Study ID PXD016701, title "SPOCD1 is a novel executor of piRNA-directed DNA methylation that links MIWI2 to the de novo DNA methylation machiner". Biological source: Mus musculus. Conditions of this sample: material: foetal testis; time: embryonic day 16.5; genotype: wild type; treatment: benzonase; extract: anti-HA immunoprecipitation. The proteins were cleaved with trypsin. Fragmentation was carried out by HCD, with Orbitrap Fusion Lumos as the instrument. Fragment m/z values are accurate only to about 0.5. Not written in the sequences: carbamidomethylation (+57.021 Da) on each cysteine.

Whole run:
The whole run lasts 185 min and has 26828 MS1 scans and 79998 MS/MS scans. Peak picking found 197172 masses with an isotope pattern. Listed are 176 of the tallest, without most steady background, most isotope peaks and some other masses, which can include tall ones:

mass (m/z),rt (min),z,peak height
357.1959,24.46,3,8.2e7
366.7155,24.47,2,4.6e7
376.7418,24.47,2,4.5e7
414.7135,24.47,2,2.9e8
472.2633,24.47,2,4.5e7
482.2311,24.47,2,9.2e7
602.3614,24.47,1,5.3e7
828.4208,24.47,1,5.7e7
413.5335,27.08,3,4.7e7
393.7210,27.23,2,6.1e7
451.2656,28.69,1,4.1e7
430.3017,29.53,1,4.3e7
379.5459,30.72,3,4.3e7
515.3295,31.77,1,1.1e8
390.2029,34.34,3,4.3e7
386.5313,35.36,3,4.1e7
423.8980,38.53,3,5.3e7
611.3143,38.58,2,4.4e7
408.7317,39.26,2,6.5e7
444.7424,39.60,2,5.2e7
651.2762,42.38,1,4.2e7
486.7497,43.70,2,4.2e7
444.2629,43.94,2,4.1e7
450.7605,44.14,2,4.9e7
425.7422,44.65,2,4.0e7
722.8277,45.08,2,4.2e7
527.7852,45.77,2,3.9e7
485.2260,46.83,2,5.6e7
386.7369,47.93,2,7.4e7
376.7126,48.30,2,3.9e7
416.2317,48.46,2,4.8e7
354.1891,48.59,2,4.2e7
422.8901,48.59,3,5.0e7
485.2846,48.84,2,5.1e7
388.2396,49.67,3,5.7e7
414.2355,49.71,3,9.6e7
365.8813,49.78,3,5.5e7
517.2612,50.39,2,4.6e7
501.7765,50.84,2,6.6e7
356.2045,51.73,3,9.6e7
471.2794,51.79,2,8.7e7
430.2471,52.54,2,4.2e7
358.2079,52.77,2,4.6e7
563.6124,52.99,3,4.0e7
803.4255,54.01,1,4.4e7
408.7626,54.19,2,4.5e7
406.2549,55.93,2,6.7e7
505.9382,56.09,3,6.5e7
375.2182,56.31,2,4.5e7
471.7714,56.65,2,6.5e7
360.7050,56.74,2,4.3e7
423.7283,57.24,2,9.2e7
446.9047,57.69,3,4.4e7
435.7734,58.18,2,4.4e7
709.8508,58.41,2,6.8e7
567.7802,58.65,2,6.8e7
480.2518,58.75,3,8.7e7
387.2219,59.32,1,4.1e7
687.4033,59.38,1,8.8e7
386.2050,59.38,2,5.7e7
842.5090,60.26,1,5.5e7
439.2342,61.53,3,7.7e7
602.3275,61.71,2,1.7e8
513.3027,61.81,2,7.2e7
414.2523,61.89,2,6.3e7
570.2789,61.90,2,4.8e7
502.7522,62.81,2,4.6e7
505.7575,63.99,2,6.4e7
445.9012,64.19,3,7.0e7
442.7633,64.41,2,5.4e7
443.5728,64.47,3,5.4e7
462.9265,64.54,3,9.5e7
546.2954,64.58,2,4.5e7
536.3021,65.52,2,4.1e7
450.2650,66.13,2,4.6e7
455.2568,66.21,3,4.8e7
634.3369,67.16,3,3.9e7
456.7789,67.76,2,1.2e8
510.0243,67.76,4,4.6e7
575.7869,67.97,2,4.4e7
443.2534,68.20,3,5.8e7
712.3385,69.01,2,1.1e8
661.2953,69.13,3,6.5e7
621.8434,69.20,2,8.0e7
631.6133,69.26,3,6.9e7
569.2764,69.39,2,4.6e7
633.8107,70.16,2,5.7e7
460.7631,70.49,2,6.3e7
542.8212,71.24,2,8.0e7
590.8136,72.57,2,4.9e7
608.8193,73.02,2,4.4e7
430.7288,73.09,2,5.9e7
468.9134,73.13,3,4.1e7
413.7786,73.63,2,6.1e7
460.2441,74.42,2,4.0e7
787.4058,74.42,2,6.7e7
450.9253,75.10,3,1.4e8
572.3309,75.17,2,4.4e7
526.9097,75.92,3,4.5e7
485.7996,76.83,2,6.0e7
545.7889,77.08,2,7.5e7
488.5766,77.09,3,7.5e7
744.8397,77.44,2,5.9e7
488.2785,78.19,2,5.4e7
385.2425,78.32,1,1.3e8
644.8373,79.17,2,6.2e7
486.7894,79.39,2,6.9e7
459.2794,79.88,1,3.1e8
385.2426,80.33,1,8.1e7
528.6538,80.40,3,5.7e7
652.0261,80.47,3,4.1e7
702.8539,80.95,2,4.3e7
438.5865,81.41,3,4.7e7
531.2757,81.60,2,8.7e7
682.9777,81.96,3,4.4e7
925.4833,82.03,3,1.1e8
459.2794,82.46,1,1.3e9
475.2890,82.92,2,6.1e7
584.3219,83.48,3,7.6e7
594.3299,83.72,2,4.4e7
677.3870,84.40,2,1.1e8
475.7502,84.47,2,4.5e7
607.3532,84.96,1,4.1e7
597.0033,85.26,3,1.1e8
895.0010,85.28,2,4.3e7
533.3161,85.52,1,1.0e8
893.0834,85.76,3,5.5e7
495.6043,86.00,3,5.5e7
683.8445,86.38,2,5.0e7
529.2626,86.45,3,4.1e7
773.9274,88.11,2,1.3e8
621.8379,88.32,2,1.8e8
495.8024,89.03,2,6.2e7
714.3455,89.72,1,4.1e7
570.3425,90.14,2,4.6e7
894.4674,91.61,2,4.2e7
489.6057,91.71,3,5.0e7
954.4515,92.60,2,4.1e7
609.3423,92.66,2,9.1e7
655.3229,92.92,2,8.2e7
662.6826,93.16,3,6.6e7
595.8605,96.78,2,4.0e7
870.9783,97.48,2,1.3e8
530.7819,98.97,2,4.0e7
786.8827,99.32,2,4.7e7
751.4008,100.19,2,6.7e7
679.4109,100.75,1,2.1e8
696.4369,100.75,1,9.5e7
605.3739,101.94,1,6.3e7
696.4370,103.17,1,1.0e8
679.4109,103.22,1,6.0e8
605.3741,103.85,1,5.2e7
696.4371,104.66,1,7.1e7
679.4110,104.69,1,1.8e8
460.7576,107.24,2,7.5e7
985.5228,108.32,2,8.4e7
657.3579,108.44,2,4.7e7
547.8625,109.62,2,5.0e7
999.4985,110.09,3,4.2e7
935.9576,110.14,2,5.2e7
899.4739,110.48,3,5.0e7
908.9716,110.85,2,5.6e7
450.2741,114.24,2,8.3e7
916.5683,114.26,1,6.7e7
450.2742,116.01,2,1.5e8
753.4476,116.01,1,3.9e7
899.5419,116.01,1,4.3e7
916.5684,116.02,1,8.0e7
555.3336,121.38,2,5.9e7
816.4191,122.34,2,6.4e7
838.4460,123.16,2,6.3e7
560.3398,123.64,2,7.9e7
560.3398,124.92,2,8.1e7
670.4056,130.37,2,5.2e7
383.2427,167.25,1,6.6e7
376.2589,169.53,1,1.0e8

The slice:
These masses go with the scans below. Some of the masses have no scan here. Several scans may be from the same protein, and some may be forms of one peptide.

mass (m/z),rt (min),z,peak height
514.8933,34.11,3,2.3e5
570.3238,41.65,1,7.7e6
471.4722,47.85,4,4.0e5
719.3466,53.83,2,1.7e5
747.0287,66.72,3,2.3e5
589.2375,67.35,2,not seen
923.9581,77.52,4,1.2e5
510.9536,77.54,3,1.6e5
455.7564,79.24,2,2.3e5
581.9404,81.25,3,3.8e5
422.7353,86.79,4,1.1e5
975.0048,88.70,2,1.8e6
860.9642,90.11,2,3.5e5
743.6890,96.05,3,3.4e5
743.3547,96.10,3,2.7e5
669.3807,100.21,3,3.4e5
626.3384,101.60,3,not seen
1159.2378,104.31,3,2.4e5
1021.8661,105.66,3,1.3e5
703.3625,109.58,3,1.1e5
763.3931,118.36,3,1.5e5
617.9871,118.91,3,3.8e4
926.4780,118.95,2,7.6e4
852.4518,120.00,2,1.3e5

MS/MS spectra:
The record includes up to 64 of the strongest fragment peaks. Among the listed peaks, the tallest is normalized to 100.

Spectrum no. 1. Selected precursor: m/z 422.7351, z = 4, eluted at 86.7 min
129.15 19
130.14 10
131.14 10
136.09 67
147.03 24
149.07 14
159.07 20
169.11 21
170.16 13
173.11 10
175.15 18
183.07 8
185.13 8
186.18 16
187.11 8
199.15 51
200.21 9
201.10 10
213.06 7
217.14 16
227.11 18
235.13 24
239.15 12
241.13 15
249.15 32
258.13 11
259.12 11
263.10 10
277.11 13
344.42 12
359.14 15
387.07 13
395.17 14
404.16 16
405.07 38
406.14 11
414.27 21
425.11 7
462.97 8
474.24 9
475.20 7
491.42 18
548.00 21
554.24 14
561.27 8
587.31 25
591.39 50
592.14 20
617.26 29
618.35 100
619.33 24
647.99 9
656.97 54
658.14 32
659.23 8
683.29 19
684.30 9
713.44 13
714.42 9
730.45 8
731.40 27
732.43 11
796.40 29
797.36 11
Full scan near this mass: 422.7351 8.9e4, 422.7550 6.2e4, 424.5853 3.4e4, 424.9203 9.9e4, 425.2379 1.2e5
Likeliest peptide: VYLMSLGKLEELHR
How sure: secure, 99%
Next best: nothing close
Assignments: 136.09 [immonium Y] | 175.15 [y1] | 213.06 [y3²⁺] | 235.13 [a2] | 263.10 [b2] | 425.11 [y3] | 462.97 [y7²⁺] | 491.42 [y8²⁺] | 548.00 [y9²⁺] | 554.24 [y4] | 591.39 [y10²⁺] | 656.97 [y11²⁺] | 683.29 [y5] | 684.30 [y5 M+1] | 713.44 [y12²⁺] | 796.40 [y6] | 797.36 [y6 M+1]

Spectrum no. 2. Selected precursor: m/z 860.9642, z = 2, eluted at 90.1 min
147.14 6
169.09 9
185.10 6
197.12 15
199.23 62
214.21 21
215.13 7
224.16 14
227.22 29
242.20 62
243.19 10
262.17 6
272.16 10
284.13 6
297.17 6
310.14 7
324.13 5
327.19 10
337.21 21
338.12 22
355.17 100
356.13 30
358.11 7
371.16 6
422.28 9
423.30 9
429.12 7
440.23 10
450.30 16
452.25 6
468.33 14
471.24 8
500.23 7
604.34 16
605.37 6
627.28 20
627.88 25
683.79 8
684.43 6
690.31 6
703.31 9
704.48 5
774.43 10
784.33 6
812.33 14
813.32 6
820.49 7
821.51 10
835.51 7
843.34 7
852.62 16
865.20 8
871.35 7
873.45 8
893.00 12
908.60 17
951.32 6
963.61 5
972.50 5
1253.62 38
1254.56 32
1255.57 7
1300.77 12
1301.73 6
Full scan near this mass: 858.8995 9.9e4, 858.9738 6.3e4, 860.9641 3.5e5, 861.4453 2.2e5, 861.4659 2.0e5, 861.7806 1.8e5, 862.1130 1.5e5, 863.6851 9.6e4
Likeliest peptide: QLLIPVGEQNEEVPR
How sure: secure, 98%
Next best: nothing close
Assignments: 214.21 [a2] | 224.16 [b2-H2O] | 242.20 [b2] | 272.16 [y2] | 327.19 [a3] | 337.21 [b3-H2O] | 338.12 [b3-NH3] | 355.17 [b3] | 356.13 [b3 M+1] | 371.16 [y3] | 440.23 [a4] | 450.30 [b4-H2O] | 468.33 [b4] | 500.23 [y4] | 627.28 [y11²⁺] | 683.79 [y12²⁺] | 871.35 [y7] | 1253.62 [y11] | 1254.56 [y11 M+1]

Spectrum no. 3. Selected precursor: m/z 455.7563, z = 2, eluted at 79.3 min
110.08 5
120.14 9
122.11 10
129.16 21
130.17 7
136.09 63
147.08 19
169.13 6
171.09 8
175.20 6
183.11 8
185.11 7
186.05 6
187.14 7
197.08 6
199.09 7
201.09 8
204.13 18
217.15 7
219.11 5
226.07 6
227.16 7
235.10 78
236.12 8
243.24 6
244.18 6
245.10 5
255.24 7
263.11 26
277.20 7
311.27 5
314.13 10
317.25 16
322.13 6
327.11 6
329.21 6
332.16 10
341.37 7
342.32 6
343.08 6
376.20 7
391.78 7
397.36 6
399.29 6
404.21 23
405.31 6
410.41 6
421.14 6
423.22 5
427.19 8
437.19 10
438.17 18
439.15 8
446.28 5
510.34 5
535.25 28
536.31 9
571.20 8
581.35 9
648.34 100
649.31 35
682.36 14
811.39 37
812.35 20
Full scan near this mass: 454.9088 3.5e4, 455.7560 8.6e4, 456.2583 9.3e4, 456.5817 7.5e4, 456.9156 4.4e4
Likeliest peptide: VYLMSLGK
How sure: secure, 99%
Next best: nothing close
Assignments: 129.16 [y1-H2O] | 136.09 [immonium Y] | 147.08 [y1] | 187.14 [y2-NH3] | 204.13 [y2] | 235.10 [a2] | 263.11 [b2] | 317.25 [y3] | 376.20 [b3] | 404.21 [y4] | 405.31 [y4 M+1] | 535.25 [y5] | 536.31 [y5 M+1] | 648.34 [y6] | 649.31 [y6 M+1] | 811.39 [y7] | 812.35 [y7 M+1]

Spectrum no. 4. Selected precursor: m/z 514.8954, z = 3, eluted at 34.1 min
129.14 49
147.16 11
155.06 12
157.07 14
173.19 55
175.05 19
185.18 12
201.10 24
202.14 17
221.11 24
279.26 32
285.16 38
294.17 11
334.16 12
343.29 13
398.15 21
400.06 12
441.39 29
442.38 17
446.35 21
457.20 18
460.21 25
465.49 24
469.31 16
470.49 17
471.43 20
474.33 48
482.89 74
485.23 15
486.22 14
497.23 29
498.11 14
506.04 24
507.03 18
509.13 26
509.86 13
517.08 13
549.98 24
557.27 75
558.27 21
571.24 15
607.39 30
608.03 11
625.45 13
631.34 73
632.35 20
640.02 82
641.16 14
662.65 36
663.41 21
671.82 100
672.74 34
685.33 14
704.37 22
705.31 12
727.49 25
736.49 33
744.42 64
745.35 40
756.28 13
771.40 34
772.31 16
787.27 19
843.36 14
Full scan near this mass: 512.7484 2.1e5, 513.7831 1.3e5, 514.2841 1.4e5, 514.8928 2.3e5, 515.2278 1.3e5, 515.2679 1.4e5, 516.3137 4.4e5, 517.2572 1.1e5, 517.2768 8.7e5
Likeliest peptide: AECRPAASENYM[+15.9949]K
How sure: secure, 99%
Next best: nothing close
Assignments: 129.14 [y1-H2O] | 147.16 [y1] | 173.19 [a2] | 201.10 [b2] | 294.17 [y2] | 343.29 [b6²⁺] | 457.20 [y3] | 465.49 [y8²⁺] | 509.13 [precursor-H2O³⁺] | 517.08 [b4] | 571.24 [y4] | 625.45 [b11²⁺] | 671.82 [y11²⁺] | 685.33 [b6] | 736.49 [y12²⁺] | 756.28 [b7] | 787.27 [y6] | 843.36 [b8]

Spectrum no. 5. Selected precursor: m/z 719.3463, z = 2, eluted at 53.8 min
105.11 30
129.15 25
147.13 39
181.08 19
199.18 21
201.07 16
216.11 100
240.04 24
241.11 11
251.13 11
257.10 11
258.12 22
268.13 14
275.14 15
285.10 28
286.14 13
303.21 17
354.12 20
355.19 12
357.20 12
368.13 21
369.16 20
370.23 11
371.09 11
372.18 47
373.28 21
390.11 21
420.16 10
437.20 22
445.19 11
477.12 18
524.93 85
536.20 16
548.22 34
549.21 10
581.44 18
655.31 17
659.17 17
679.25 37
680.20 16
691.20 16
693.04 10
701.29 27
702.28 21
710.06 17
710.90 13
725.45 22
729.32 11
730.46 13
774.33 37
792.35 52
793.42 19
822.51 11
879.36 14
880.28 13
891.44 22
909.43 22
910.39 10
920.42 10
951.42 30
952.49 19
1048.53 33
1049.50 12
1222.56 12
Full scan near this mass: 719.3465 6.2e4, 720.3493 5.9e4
Likeliest peptide: SQSSPPYSTIDQK
How sure: secure, 99%
Next best: nothing close
Assignments: 129.15 [y1-H2O] | 147.13 [y1] | 216.11 [b2] | 257.10 [y2-H2O] | 258.12 [y2-NH3] | 275.14 [y2 or a3] | 285.10 [b3-H2O] | 303.21 [b3] | 372.18 [b4-H2O] | 390.11 [b4 or y3] | 524.93 [y9²⁺] | 729.32 [b7-H2O] | 951.42 [y8] | 952.49 [y8 M+1] | 1048.53 [y9] | 1049.50 [y9 M+1] | 1222.56 [y11]

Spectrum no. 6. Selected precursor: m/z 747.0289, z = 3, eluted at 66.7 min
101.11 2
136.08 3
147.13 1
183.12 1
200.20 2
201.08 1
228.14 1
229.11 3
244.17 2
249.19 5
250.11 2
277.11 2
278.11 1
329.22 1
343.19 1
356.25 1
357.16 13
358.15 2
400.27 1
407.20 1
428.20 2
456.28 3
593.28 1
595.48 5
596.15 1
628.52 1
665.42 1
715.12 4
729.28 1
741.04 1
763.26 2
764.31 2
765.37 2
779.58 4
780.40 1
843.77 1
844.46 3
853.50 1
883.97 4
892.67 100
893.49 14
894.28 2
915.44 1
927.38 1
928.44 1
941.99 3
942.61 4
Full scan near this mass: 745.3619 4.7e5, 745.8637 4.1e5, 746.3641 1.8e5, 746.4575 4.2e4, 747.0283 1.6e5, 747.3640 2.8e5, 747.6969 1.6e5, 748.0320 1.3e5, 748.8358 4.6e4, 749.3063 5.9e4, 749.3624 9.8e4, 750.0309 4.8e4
Likeliest peptide: LDQVPEEFQGQDRAPEQPR
How sure: probable, 90%
Next best: nothing close
Assignments: 229.11 [b2] | 357.16 [b3] | 358.15 [b3 M+1] | 456.28 [b4] | 595.48 [y15³⁺] | 715.12 [y12²⁺] | 779.58 [y13²⁺] | 892.67 [y15²⁺] | 941.99 [y16²⁺]

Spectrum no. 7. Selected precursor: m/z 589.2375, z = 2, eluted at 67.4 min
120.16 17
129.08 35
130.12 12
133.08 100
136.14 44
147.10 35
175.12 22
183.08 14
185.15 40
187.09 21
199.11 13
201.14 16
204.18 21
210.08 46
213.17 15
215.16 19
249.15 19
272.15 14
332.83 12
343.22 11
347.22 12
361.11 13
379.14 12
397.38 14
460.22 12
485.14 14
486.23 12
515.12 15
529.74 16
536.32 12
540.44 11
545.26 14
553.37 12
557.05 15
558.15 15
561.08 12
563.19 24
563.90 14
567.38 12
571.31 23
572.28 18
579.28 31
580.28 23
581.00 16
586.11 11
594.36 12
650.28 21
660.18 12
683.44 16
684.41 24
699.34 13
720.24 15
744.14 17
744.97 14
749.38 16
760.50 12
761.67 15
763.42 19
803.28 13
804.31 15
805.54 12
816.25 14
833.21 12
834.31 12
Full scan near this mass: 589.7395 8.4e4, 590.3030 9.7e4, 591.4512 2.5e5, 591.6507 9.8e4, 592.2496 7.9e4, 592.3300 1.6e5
Likeliest peptide: unidentified

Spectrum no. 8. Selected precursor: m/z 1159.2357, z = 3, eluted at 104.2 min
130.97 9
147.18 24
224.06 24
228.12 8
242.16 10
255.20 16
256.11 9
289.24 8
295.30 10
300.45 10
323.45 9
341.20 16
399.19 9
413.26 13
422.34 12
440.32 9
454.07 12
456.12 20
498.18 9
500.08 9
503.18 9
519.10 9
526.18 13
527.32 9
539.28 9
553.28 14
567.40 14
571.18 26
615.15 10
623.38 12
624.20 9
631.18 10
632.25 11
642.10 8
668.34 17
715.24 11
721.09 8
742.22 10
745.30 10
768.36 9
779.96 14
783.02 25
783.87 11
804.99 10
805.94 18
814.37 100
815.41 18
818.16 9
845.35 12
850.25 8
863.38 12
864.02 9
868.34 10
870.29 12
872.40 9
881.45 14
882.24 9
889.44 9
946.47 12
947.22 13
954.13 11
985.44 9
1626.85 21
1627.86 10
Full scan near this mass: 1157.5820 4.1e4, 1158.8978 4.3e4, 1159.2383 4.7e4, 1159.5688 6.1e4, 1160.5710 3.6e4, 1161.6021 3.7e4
Likeliest peptide: GLQNIDPENDPDVTPGSVPTGPTINTTIQDVNR picked at isotope +1
How sure: uncertain, 50%
Next best: GLQNIDPENDPDVTPGSVPTGPTIN[+0.9840]TTIQDVNR [outside chance, 10%]; GLQNIDPENDPDVTPGSVPTGPTINTTIQ[+0.9840]DVNR [outside chance, 10%]; GLQN[+0.9840]IDPENDPDVTPGSVPTGPTINTTIQDVNR [outside chance, 5%]
Assignments under the best match: 289.24 [y2] | 413.26 [b4] | 503.18 [y4] | 526.18 [b5] | 623.38 [b6-H2O] | 631.18 [y5] | 814.37 [y15²⁺] | 845.35 [y7] | 863.38 [y16²⁺] | 946.47 [y8] | 1626.85 [y15] | 1627.86 [y15 M+1]

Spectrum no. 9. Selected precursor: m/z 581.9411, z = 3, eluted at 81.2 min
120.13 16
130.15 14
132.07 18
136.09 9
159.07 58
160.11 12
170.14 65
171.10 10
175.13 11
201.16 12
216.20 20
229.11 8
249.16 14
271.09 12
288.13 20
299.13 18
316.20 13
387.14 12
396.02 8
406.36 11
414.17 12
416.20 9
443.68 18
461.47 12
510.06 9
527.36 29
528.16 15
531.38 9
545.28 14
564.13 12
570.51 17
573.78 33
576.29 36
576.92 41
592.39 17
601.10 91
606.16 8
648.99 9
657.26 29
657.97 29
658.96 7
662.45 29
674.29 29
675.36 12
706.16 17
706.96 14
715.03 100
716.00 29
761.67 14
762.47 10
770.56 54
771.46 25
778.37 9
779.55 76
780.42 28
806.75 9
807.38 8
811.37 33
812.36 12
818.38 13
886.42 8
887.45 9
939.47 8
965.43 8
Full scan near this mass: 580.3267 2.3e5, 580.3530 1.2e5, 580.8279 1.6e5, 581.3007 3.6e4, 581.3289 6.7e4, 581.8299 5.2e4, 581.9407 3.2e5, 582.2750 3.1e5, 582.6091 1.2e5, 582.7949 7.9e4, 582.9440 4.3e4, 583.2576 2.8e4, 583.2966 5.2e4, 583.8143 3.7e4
Likeliest peptide: WEDIFNQHEEQLR
How sure: secure, 99%
Next best: nothing close
Assignments: 120.13 [immonium F] | 159.07 [immonium W] | 175.13 [y1] | 271.09 [y2-NH3 or y6³⁺] | 288.13 [y2] | 316.20 [b2] | 406.36 [y6²⁺] | 416.20 [y3] | 545.28 [y4] | 576.29 [precursor-H2O³⁺] | 601.10 [y9²⁺] | 657.26 [y10²⁺ or y5-NH3] | 674.29 [y5] | 675.36 [y5 M+1] | 715.03 [y11²⁺] | 770.56 [y12-H2O²⁺] | 779.55 [y12²⁺] | 811.37 [y6] | 812.36 [y6 M+1] | 939.47 [y7]

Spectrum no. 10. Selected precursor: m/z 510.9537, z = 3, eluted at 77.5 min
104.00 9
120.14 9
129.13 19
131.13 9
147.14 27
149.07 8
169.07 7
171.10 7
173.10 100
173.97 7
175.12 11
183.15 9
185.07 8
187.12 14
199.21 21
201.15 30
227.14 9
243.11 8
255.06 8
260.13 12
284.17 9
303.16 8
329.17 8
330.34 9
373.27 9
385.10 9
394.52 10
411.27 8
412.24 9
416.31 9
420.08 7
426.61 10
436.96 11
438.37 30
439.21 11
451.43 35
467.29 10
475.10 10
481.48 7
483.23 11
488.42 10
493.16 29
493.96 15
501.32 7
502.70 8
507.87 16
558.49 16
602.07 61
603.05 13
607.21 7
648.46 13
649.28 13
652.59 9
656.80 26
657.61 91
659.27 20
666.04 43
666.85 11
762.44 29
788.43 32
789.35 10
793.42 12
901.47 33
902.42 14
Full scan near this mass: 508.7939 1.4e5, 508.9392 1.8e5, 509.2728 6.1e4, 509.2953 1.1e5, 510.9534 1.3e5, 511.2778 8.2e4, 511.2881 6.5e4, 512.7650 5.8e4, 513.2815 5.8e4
Likeliest peptide: SLQSTILENELKR
How sure: secure, 99%
Next best: nothing close
Assignments: 173.10 [a2] | 175.12 [y1] | 183.15 [b2-H2O] | 201.15 [b2] | 303.16 [y2] | 329.17 [b3] | 330.34 [y5²⁺] | 416.31 [y3] | 436.96 [b8²⁺] | 451.43 [y7²⁺] | 507.87 [y8²⁺] | 558.49 [y9²⁺ or b10²⁺] | 602.07 [y10²⁺] | 659.27 [y5] | 666.04 [y11²⁺] | 788.43 [y6] | 789.35 [y6 M+1] | 901.47 [y7] | 902.42 [y7 M+1]

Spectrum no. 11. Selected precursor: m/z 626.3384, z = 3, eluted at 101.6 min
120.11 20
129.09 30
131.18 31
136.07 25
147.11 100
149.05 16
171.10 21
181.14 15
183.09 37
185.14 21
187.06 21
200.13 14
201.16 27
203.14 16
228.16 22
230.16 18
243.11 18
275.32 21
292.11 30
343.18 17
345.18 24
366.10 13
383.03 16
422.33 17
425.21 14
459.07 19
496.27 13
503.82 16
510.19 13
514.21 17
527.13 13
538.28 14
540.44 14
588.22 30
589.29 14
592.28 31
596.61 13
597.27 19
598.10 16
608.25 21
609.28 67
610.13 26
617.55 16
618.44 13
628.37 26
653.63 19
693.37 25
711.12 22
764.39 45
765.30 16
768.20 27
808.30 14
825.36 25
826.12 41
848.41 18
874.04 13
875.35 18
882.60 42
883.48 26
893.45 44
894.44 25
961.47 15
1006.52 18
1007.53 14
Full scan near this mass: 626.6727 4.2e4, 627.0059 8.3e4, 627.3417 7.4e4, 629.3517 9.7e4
Likeliest peptide: LNDNDISVLEATGIFKK
How sure: secure, 99%
Next best: nothing close
Assignments: 120.11 [immonium F] | 129.09 [y1-H2O] | 147.11 [y1] | 200.13 [a2] | 228.16 [b2] | 343.18 [b3] | 422.33 [y3] | 503.82 [y9²⁺] | 592.28 [y5] | 597.27 [y11²⁺] | 653.63 [y12²⁺] | 693.37 [y6] | 711.12 [y13²⁺] | 764.39 [y7] | 765.30 [y7 M+1] | 768.20 [y14²⁺] | 825.36 [y15²⁺] | 882.60 [y16²⁺] | 893.45 [y8] | 894.44 [y8 M+1] | 1006.52 [y9] | 1007.53 [y9 M+1]

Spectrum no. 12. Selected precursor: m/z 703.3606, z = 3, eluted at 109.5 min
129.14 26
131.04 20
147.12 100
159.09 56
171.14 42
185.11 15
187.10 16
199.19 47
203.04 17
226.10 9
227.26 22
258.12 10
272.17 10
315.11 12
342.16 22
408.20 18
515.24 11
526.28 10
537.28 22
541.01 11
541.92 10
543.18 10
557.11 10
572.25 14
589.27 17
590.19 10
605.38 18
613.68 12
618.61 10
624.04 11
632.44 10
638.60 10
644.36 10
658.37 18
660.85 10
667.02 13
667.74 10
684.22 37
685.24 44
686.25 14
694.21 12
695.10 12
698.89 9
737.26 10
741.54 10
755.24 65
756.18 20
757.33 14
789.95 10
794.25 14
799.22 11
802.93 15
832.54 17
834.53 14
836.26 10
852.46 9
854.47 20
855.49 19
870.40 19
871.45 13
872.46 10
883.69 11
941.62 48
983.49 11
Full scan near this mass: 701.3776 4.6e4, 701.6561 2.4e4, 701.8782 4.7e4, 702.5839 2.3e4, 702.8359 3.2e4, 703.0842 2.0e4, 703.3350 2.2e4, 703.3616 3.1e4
Likeliest peptide: ILDVWKDIPSSVAFECTK
How sure: secure, 99%
Next best: nothing close
Assignments: 129.14 [y1-H2O] | 147.12 [y1] | 159.09 [immonium W] | 199.19 [a2] | 227.26 [b2] | 342.16 [b3] | 408.20 [y3] | 537.28 [y4] | 541.01 [b9²⁺] | 684.22 [y5] | 741.54 [y13²⁺] | 755.24 [y6] | 756.18 [y6 M+1] | 834.53 [y14²⁺] | 852.46 [b7-H2O] | 854.47 [y7] | 870.40 [b7] | 871.45 [b7 M+1] | 941.62 [y16²⁺ or y8] | 983.49 [b8]

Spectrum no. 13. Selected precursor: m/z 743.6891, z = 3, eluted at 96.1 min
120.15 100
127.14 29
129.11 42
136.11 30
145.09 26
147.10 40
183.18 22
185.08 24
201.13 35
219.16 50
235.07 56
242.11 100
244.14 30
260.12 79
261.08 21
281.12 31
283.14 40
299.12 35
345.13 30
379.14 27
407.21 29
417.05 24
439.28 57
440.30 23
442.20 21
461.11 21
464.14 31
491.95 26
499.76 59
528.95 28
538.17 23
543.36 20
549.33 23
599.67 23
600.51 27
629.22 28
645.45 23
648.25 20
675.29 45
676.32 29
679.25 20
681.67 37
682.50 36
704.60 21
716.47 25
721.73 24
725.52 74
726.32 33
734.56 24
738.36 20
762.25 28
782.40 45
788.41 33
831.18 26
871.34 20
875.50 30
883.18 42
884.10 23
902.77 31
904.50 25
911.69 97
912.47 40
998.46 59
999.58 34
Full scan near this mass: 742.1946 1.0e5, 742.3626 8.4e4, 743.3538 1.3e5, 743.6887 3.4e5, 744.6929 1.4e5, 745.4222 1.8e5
Likeliest peptide: GSDFGSDISYNSPILHVYEK picked at isotope +1
How sure: secure, 99%
Next best: nothing close
Assignments: 120.15 [immonium F] | 129.11 [y1-H2O] | 136.11 [immonium Y] | 145.09 [b2] | 147.10 [y1] | 242.11 [b3-H2O] | 260.12 [b3] | 379.14 [a4] | 407.21 [b4] | 439.28 [y3] | 440.30 [y3 M+1] | 464.14 [b5] | 499.76 [y8²⁺] | 538.17 [y4] | 543.36 [y9²⁺] | 600.51 [y10²⁺] | 648.25 [b7-H2O] | 675.29 [y5] | 681.67 [y11²⁺] | 716.47 [y12-H2O²⁺] | 725.52 [y12²⁺] | 782.40 [y13²⁺] | 788.41 [y6] | 883.18 [y15²⁺] | 911.69 [y16²⁺] | 998.46 [y8] | 999.58 [y8 M+1]

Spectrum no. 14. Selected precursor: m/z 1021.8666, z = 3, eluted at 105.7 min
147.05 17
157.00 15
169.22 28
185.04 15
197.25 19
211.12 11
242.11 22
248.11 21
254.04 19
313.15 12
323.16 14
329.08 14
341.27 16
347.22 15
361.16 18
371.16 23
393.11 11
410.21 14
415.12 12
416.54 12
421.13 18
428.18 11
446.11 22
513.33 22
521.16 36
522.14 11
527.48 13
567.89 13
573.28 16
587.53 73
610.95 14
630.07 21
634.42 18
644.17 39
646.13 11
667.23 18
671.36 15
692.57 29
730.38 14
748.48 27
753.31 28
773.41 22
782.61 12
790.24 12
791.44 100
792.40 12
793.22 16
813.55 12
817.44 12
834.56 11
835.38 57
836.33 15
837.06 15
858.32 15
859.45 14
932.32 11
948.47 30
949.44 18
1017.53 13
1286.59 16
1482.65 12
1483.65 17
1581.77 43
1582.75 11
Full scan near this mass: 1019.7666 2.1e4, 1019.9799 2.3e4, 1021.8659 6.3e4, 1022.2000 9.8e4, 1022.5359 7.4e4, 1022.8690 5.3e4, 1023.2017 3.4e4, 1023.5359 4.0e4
Likeliest peptide: LQEILRPCYIPVPSSSSSTLSNICLTK
How sure: secure, 99%
Next best: nothing close
Assignments: 147.05 [y1] | 242.11 [b2] | 248.11 [y2] | 361.16 [y3] | 371.16 [b3] | 521.16 [y4] | 522.14 [y4 M+1] | 587.53 [b9²⁺] | 634.42 [y5] | 644.17 [b10²⁺] | 692.57 [b11²⁺] | 730.38 [y6-H2O] | 748.48 [y6] | 753.31 [b6] | 791.44 [y15²⁺] | 835.38 [y7] | 836.33 [y7 M+1] | 948.47 [y8] | 949.44 [y8 M+1] | 1286.59 [b10] | 1482.65 [b12] | 1581.77 [y15] | 1582.75 [y15 M+1]

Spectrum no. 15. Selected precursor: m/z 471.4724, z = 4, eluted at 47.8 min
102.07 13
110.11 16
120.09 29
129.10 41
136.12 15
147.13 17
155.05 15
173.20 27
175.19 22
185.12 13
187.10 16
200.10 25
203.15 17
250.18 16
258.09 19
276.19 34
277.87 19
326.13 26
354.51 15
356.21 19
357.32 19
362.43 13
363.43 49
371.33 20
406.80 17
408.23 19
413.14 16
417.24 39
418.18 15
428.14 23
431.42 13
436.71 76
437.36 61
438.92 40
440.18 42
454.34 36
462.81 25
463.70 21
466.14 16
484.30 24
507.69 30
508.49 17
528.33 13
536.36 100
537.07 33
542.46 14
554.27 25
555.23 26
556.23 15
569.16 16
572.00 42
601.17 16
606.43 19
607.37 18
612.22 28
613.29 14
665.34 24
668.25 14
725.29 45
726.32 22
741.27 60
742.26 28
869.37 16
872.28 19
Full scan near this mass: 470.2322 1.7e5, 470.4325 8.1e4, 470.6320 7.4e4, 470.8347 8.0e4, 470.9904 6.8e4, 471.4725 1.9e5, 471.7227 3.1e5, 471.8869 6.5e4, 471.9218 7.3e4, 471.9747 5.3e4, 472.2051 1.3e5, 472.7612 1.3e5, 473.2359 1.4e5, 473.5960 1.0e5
Likeliest peptide: AFHGAAGEAGAAFGNHGANR
How sure: secure, 99%
Next best: nothing close
Assignments: 110.11 [immonium H] | 120.09 [immonium F] | 175.19 [y1] | 356.21 [b3] | 363.43 [y7²⁺] | 371.33 [b8²⁺] | 406.80 [b9²⁺] | 413.14 [b4] | 417.24 [y4] | 418.18 [y4 M+1] | 436.71 [y8²⁺] | 466.14 [b5-H2O] | 507.69 [y10²⁺] | 536.36 [y11²⁺] | 554.27 [y5] | 555.23 [b6] | 572.00 [y12²⁺] | 612.22 [b7] | 613.29 [b7 M+1] | 668.25 [y6] | 725.29 [y7] | 726.32 [y7 M+1] | 741.27 [b8] | 742.26 [b8 M+1] | 869.37 [b10] | 872.28 [y8]

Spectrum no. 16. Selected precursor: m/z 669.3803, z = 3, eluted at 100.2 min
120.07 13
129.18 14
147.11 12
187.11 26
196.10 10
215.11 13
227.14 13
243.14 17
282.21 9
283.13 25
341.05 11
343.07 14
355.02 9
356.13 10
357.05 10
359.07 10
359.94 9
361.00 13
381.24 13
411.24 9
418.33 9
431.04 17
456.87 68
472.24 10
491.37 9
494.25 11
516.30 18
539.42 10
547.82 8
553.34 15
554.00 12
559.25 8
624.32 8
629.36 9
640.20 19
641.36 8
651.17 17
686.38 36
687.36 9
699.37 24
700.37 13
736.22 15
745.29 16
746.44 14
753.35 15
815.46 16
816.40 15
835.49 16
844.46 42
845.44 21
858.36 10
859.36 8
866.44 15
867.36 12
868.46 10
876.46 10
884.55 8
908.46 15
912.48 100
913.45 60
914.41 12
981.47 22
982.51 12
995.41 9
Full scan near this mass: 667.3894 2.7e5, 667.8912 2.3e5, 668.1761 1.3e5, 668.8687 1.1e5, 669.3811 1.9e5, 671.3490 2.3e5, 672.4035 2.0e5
Likeliest peptide: GKGLTEIPANLPEGIVEIR
How sure: secure, 99%
Next best: nothing close
Assignments: 215.11 [a3] | 243.14 [b3] | 356.13 [b4] | 456.87 [y8²⁺] | 491.37 [b10²⁺] | 516.30 [y4] | 547.82 [b11²⁺] | 629.36 [y5] | 686.38 [y6] | 687.36 [y6 M+1] | 699.37 [b7] | 700.37 [b7 M+1] | 815.46 [y7] | 912.48 [y8] | 913.45 [y8 M+1] | 981.47 [b10] | 982.51 [b10 M+1]

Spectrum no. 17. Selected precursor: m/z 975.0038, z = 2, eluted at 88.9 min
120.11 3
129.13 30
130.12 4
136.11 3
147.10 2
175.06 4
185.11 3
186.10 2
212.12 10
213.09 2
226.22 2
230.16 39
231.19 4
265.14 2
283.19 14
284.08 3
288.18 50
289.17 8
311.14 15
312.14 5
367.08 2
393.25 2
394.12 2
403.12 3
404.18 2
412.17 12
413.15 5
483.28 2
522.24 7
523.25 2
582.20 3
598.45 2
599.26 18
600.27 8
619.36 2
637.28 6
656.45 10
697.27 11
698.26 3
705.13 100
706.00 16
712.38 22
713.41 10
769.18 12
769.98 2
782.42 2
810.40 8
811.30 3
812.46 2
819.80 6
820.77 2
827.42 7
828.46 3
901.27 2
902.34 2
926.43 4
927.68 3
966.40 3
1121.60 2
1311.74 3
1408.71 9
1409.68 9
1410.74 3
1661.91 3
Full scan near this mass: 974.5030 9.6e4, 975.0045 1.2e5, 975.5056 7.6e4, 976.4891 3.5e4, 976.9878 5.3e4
Likeliest peptide: no peptide assigned

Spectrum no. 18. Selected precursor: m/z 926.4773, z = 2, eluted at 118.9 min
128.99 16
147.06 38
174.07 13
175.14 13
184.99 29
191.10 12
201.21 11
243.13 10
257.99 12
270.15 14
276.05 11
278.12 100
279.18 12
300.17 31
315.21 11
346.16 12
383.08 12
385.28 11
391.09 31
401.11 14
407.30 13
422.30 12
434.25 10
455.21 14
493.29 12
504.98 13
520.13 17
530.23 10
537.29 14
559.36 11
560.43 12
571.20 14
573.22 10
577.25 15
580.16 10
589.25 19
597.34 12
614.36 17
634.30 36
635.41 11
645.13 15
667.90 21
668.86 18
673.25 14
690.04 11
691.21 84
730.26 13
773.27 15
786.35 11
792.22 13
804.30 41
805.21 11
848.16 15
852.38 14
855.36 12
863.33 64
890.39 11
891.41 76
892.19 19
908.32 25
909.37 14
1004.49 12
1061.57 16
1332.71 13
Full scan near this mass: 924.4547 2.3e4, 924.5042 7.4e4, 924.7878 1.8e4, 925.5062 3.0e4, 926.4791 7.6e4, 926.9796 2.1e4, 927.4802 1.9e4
Likeliest peptide: SW[+3.9949]IEGLTGLSIGPDFQK
How sure: probable, 90%
Next best: nothing close
Assignments: 128.99 [y1-H2O] | 147.06 [y1] | 278.12 [b2] | 391.09 [b3] | 422.30 [y3] | 520.13 [b4] | 537.29 [y4] | 577.25 [b5] | 634.30 [y5] | 635.41 [y5 M+1] | 673.25 [y6-H2O or b6-NH3] | 691.21 [y6] | 773.27 [b7-H2O] | 786.35 [y7-H2O] | 804.30 [y7] | 805.21 [y7 M+1] | 891.41 [y8] | 1004.49 [y9] | 1061.57 [y10] | 1332.71 [y13]

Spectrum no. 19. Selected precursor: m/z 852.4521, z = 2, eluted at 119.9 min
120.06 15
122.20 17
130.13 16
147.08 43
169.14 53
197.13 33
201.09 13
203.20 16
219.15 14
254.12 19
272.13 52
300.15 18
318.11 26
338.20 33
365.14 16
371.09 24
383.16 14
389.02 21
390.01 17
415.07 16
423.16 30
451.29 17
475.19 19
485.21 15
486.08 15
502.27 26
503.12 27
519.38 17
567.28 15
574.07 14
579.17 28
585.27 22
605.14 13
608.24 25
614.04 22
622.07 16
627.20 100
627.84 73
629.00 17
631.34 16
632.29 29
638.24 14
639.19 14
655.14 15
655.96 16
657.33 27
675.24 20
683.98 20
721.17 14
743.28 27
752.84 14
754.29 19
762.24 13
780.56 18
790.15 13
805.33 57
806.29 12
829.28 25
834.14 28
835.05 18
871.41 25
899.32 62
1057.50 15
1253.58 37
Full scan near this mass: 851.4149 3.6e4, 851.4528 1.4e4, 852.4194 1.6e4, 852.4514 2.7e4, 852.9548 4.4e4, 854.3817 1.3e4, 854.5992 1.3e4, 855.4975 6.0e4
Against scan 2, the neutral mass is about 17.02 Da lighter. Recurring here: that scan's y2, y3, y7, y11, y11²⁺ and y12²⁺. Shifted by that mass: scan 2's b3 to 338.20, b4 to 451.29.
Likeliest peptide: [-17.0265]-QLLIPVGEQNEEVPR
How sure: secure, 99%
Next best: nothing close
Assignments: 197.13 [a2] | 254.12 [y2-H2O] | 272.13 [y2] | 338.20 [b3] | 371.09 [y3] | 451.29 [b4] | 627.20 [y11²⁺] | 683.98 [y12²⁺] | 743.28 [y6] | 871.41 [y7] | 1057.50 [y9] | 1253.58 [y11]

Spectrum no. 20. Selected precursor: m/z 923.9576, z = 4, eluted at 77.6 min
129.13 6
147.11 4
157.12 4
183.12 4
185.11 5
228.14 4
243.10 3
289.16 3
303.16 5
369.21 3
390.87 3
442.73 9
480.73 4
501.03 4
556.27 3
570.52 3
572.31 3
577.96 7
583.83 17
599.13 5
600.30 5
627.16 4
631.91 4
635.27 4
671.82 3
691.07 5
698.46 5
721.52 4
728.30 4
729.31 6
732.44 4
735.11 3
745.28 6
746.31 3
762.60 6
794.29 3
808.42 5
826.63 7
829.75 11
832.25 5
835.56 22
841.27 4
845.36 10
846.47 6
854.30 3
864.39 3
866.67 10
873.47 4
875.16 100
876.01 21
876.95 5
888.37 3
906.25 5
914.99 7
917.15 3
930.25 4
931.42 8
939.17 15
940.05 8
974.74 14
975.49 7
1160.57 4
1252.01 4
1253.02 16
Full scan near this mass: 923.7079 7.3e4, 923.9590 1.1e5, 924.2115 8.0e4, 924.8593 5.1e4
Likeliest peptide: VKFSPSVGEEEPSLEEAQPQQQQQQPMNIRPR picked at isotope +1
How sure: favoured, 80%
Next best: nothing close
Assignments: 157.12 [y1-H2O] | 228.14 [b2] | 442.73 [y7²⁺] | 745.28 [b7] | 746.31 [b7 M+1] | 835.56 [y21³⁺] | 875.16 [y14²⁺] | 931.42 [b9] | 939.17 [y15²⁺] | 974.74 [y16²⁺]

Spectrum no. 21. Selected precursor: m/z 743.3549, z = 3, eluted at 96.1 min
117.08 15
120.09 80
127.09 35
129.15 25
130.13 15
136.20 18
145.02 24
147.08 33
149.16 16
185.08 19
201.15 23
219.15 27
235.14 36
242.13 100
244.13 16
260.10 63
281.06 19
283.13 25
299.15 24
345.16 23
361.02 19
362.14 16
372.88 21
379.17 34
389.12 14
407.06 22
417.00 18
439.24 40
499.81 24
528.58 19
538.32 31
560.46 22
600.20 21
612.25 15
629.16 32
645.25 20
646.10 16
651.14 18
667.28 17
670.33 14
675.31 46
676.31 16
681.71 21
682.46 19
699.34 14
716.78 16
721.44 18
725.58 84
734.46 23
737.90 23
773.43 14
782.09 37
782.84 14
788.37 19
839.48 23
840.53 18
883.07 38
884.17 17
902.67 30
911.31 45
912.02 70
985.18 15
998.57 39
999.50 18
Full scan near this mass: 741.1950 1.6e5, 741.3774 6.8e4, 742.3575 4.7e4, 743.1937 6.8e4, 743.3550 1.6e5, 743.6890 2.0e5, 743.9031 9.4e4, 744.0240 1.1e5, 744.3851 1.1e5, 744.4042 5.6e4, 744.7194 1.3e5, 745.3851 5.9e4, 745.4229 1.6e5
Likeliest peptide: GSDFGSDISYNSPILHVYEK
How sure: secure, 99%
Next best: nothing close
Assignments: 117.08 [a2] | 120.09 [immonium F] | 127.09 [b2-H2O] | 129.15 [y1-H2O] | 136.20 [immonium Y] | 145.02 [b2] | 147.08 [y1] | 260.10 [b3] | 389.12 [b4-H2O] | 439.24 [y3] | 499.81 [y8²⁺] | 538.32 [y4] | 600.20 [y10²⁺] | 675.31 [y5] | 676.31 [y5 M+1] | 725.58 [y12²⁺] | 782.09 [y13²⁺] | 788.37 [y6] | 839.48 [y14²⁺] | 883.07 [y15²⁺] | 911.31 [y16²⁺] | 985.18 [y17²⁺] | 998.57 [y8] | 999.50 [y8 M+1]

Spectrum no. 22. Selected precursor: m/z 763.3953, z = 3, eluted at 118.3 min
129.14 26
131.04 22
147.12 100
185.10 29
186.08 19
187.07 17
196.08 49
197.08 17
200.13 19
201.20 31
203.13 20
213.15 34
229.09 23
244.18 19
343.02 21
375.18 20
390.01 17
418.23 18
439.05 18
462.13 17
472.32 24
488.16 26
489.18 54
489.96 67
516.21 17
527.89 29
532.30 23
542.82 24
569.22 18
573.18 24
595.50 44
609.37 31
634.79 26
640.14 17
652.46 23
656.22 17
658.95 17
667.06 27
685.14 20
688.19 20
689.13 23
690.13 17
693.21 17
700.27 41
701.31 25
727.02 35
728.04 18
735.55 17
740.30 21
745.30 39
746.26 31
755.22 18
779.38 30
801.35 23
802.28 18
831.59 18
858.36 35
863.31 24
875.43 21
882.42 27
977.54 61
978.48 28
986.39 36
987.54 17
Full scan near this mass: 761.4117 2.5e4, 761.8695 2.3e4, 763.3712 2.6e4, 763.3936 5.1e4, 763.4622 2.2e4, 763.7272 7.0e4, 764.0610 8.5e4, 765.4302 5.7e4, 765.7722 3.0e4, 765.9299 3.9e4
Likeliest peptide: DKEVTDLGQLPDPTGIFSLDK
How sure: secure, 99%
Next best: nothing close
Assignments: 147.12 [y1] | 244.18 [b2 or y2-H2O] | 375.18 [y3] | 462.13 [y4] | 472.32 [b4] | 489.18 [y9²⁺] | 573.18 [b5] | 595.50 [y11²⁺] | 609.37 [y5] | 656.22 [b12²⁺] | 779.38 [y7] | 801.35 [b7] | 831.59 [b16-H2O²⁺] | 858.36 [b8] | 977.54 [y9] | 978.48 [y9 M+1] | 986.39 [b9] | 987.54 [b9 M+1]

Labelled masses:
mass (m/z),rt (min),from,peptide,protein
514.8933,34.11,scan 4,AECRPAASENYM[+15.9949]K,Gtf2f2
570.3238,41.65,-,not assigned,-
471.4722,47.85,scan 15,AFHGAAGEAGAAFGNHGANR,Nrk
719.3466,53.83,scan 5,SQSSPPYSTIDQK,Nrk
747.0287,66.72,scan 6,LDQVPEEFQGQDRAPEQPR,Nrk
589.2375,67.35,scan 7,not assigned,-
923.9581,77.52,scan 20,VKFSPSVGEEEPSLEEAQPQQQQQQPMNIRPR picked at isotope +1 (uncertain),"Nrk, if the peptide is right"
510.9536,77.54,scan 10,SLQSTILENELKR,Nrk
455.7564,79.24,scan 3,VYLMSLGK,Nrk
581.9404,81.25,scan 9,WEDIFNQHEEQLR,Nrk
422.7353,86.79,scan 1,VYLMSLGKLEELHR,Nrk
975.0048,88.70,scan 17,not assigned,-
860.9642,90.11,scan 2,QLLIPVGEQNEEVPR,Nrk
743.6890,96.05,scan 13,GSDFGSDISYNSPILHVYEK picked at isotope +1,Nrk
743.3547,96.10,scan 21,GSDFGSDISYNSPILHVYEK,Nrk
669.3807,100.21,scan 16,GKGLTEIPANLPEGIVEIR,Slit3
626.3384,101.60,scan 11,LNDNDISVLEATGIFKK,Slit3
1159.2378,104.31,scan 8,GLQNIDPENDPDVTPGSVPTGPTINTTIQDVNR picked at isotope +1 (uncertain),"Tnrc6c, if the peptide is right"
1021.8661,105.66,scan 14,LQEILRPCYIPVPSSSSSTLSNICLTK,Apobec3
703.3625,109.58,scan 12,ILDVWKDIPSSVAFECTK,Nrk
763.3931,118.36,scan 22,DKEVTDLGQLPDPTGIFSLDK,Nrk
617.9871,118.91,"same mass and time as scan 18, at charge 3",SW[+3.9949]IEGLTGLSIGPDFQK,Cnn2
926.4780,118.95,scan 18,SW[+3.9949]IEGLTGLSIGPDFQK,Cnn2
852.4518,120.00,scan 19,[-17.0265]-QLLIPVGEQNEEVPR,Nrk

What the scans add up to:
- Scans 1, 2, 3, 5, 6, 9, 10, 12, 13, 15, 19, 21 and 22: 11 peptides of Nik-related protein kinase (Nrk, Q9R0G8). These scans cover residues 9-29, 504-522, 598-612, 722-734, 847-859, 1018-1037, 1116-1135, 1366-1383, 1397-1409 and 1438-1451 of its 1455 residues. Scan 20 may belong here too.
- Scans 11 and 16: 2 peptides of Slit homolog 3 protein (Slit3, Q9WVB4). These scans cover residues 295-313 and 539-555 of its 1523 residues.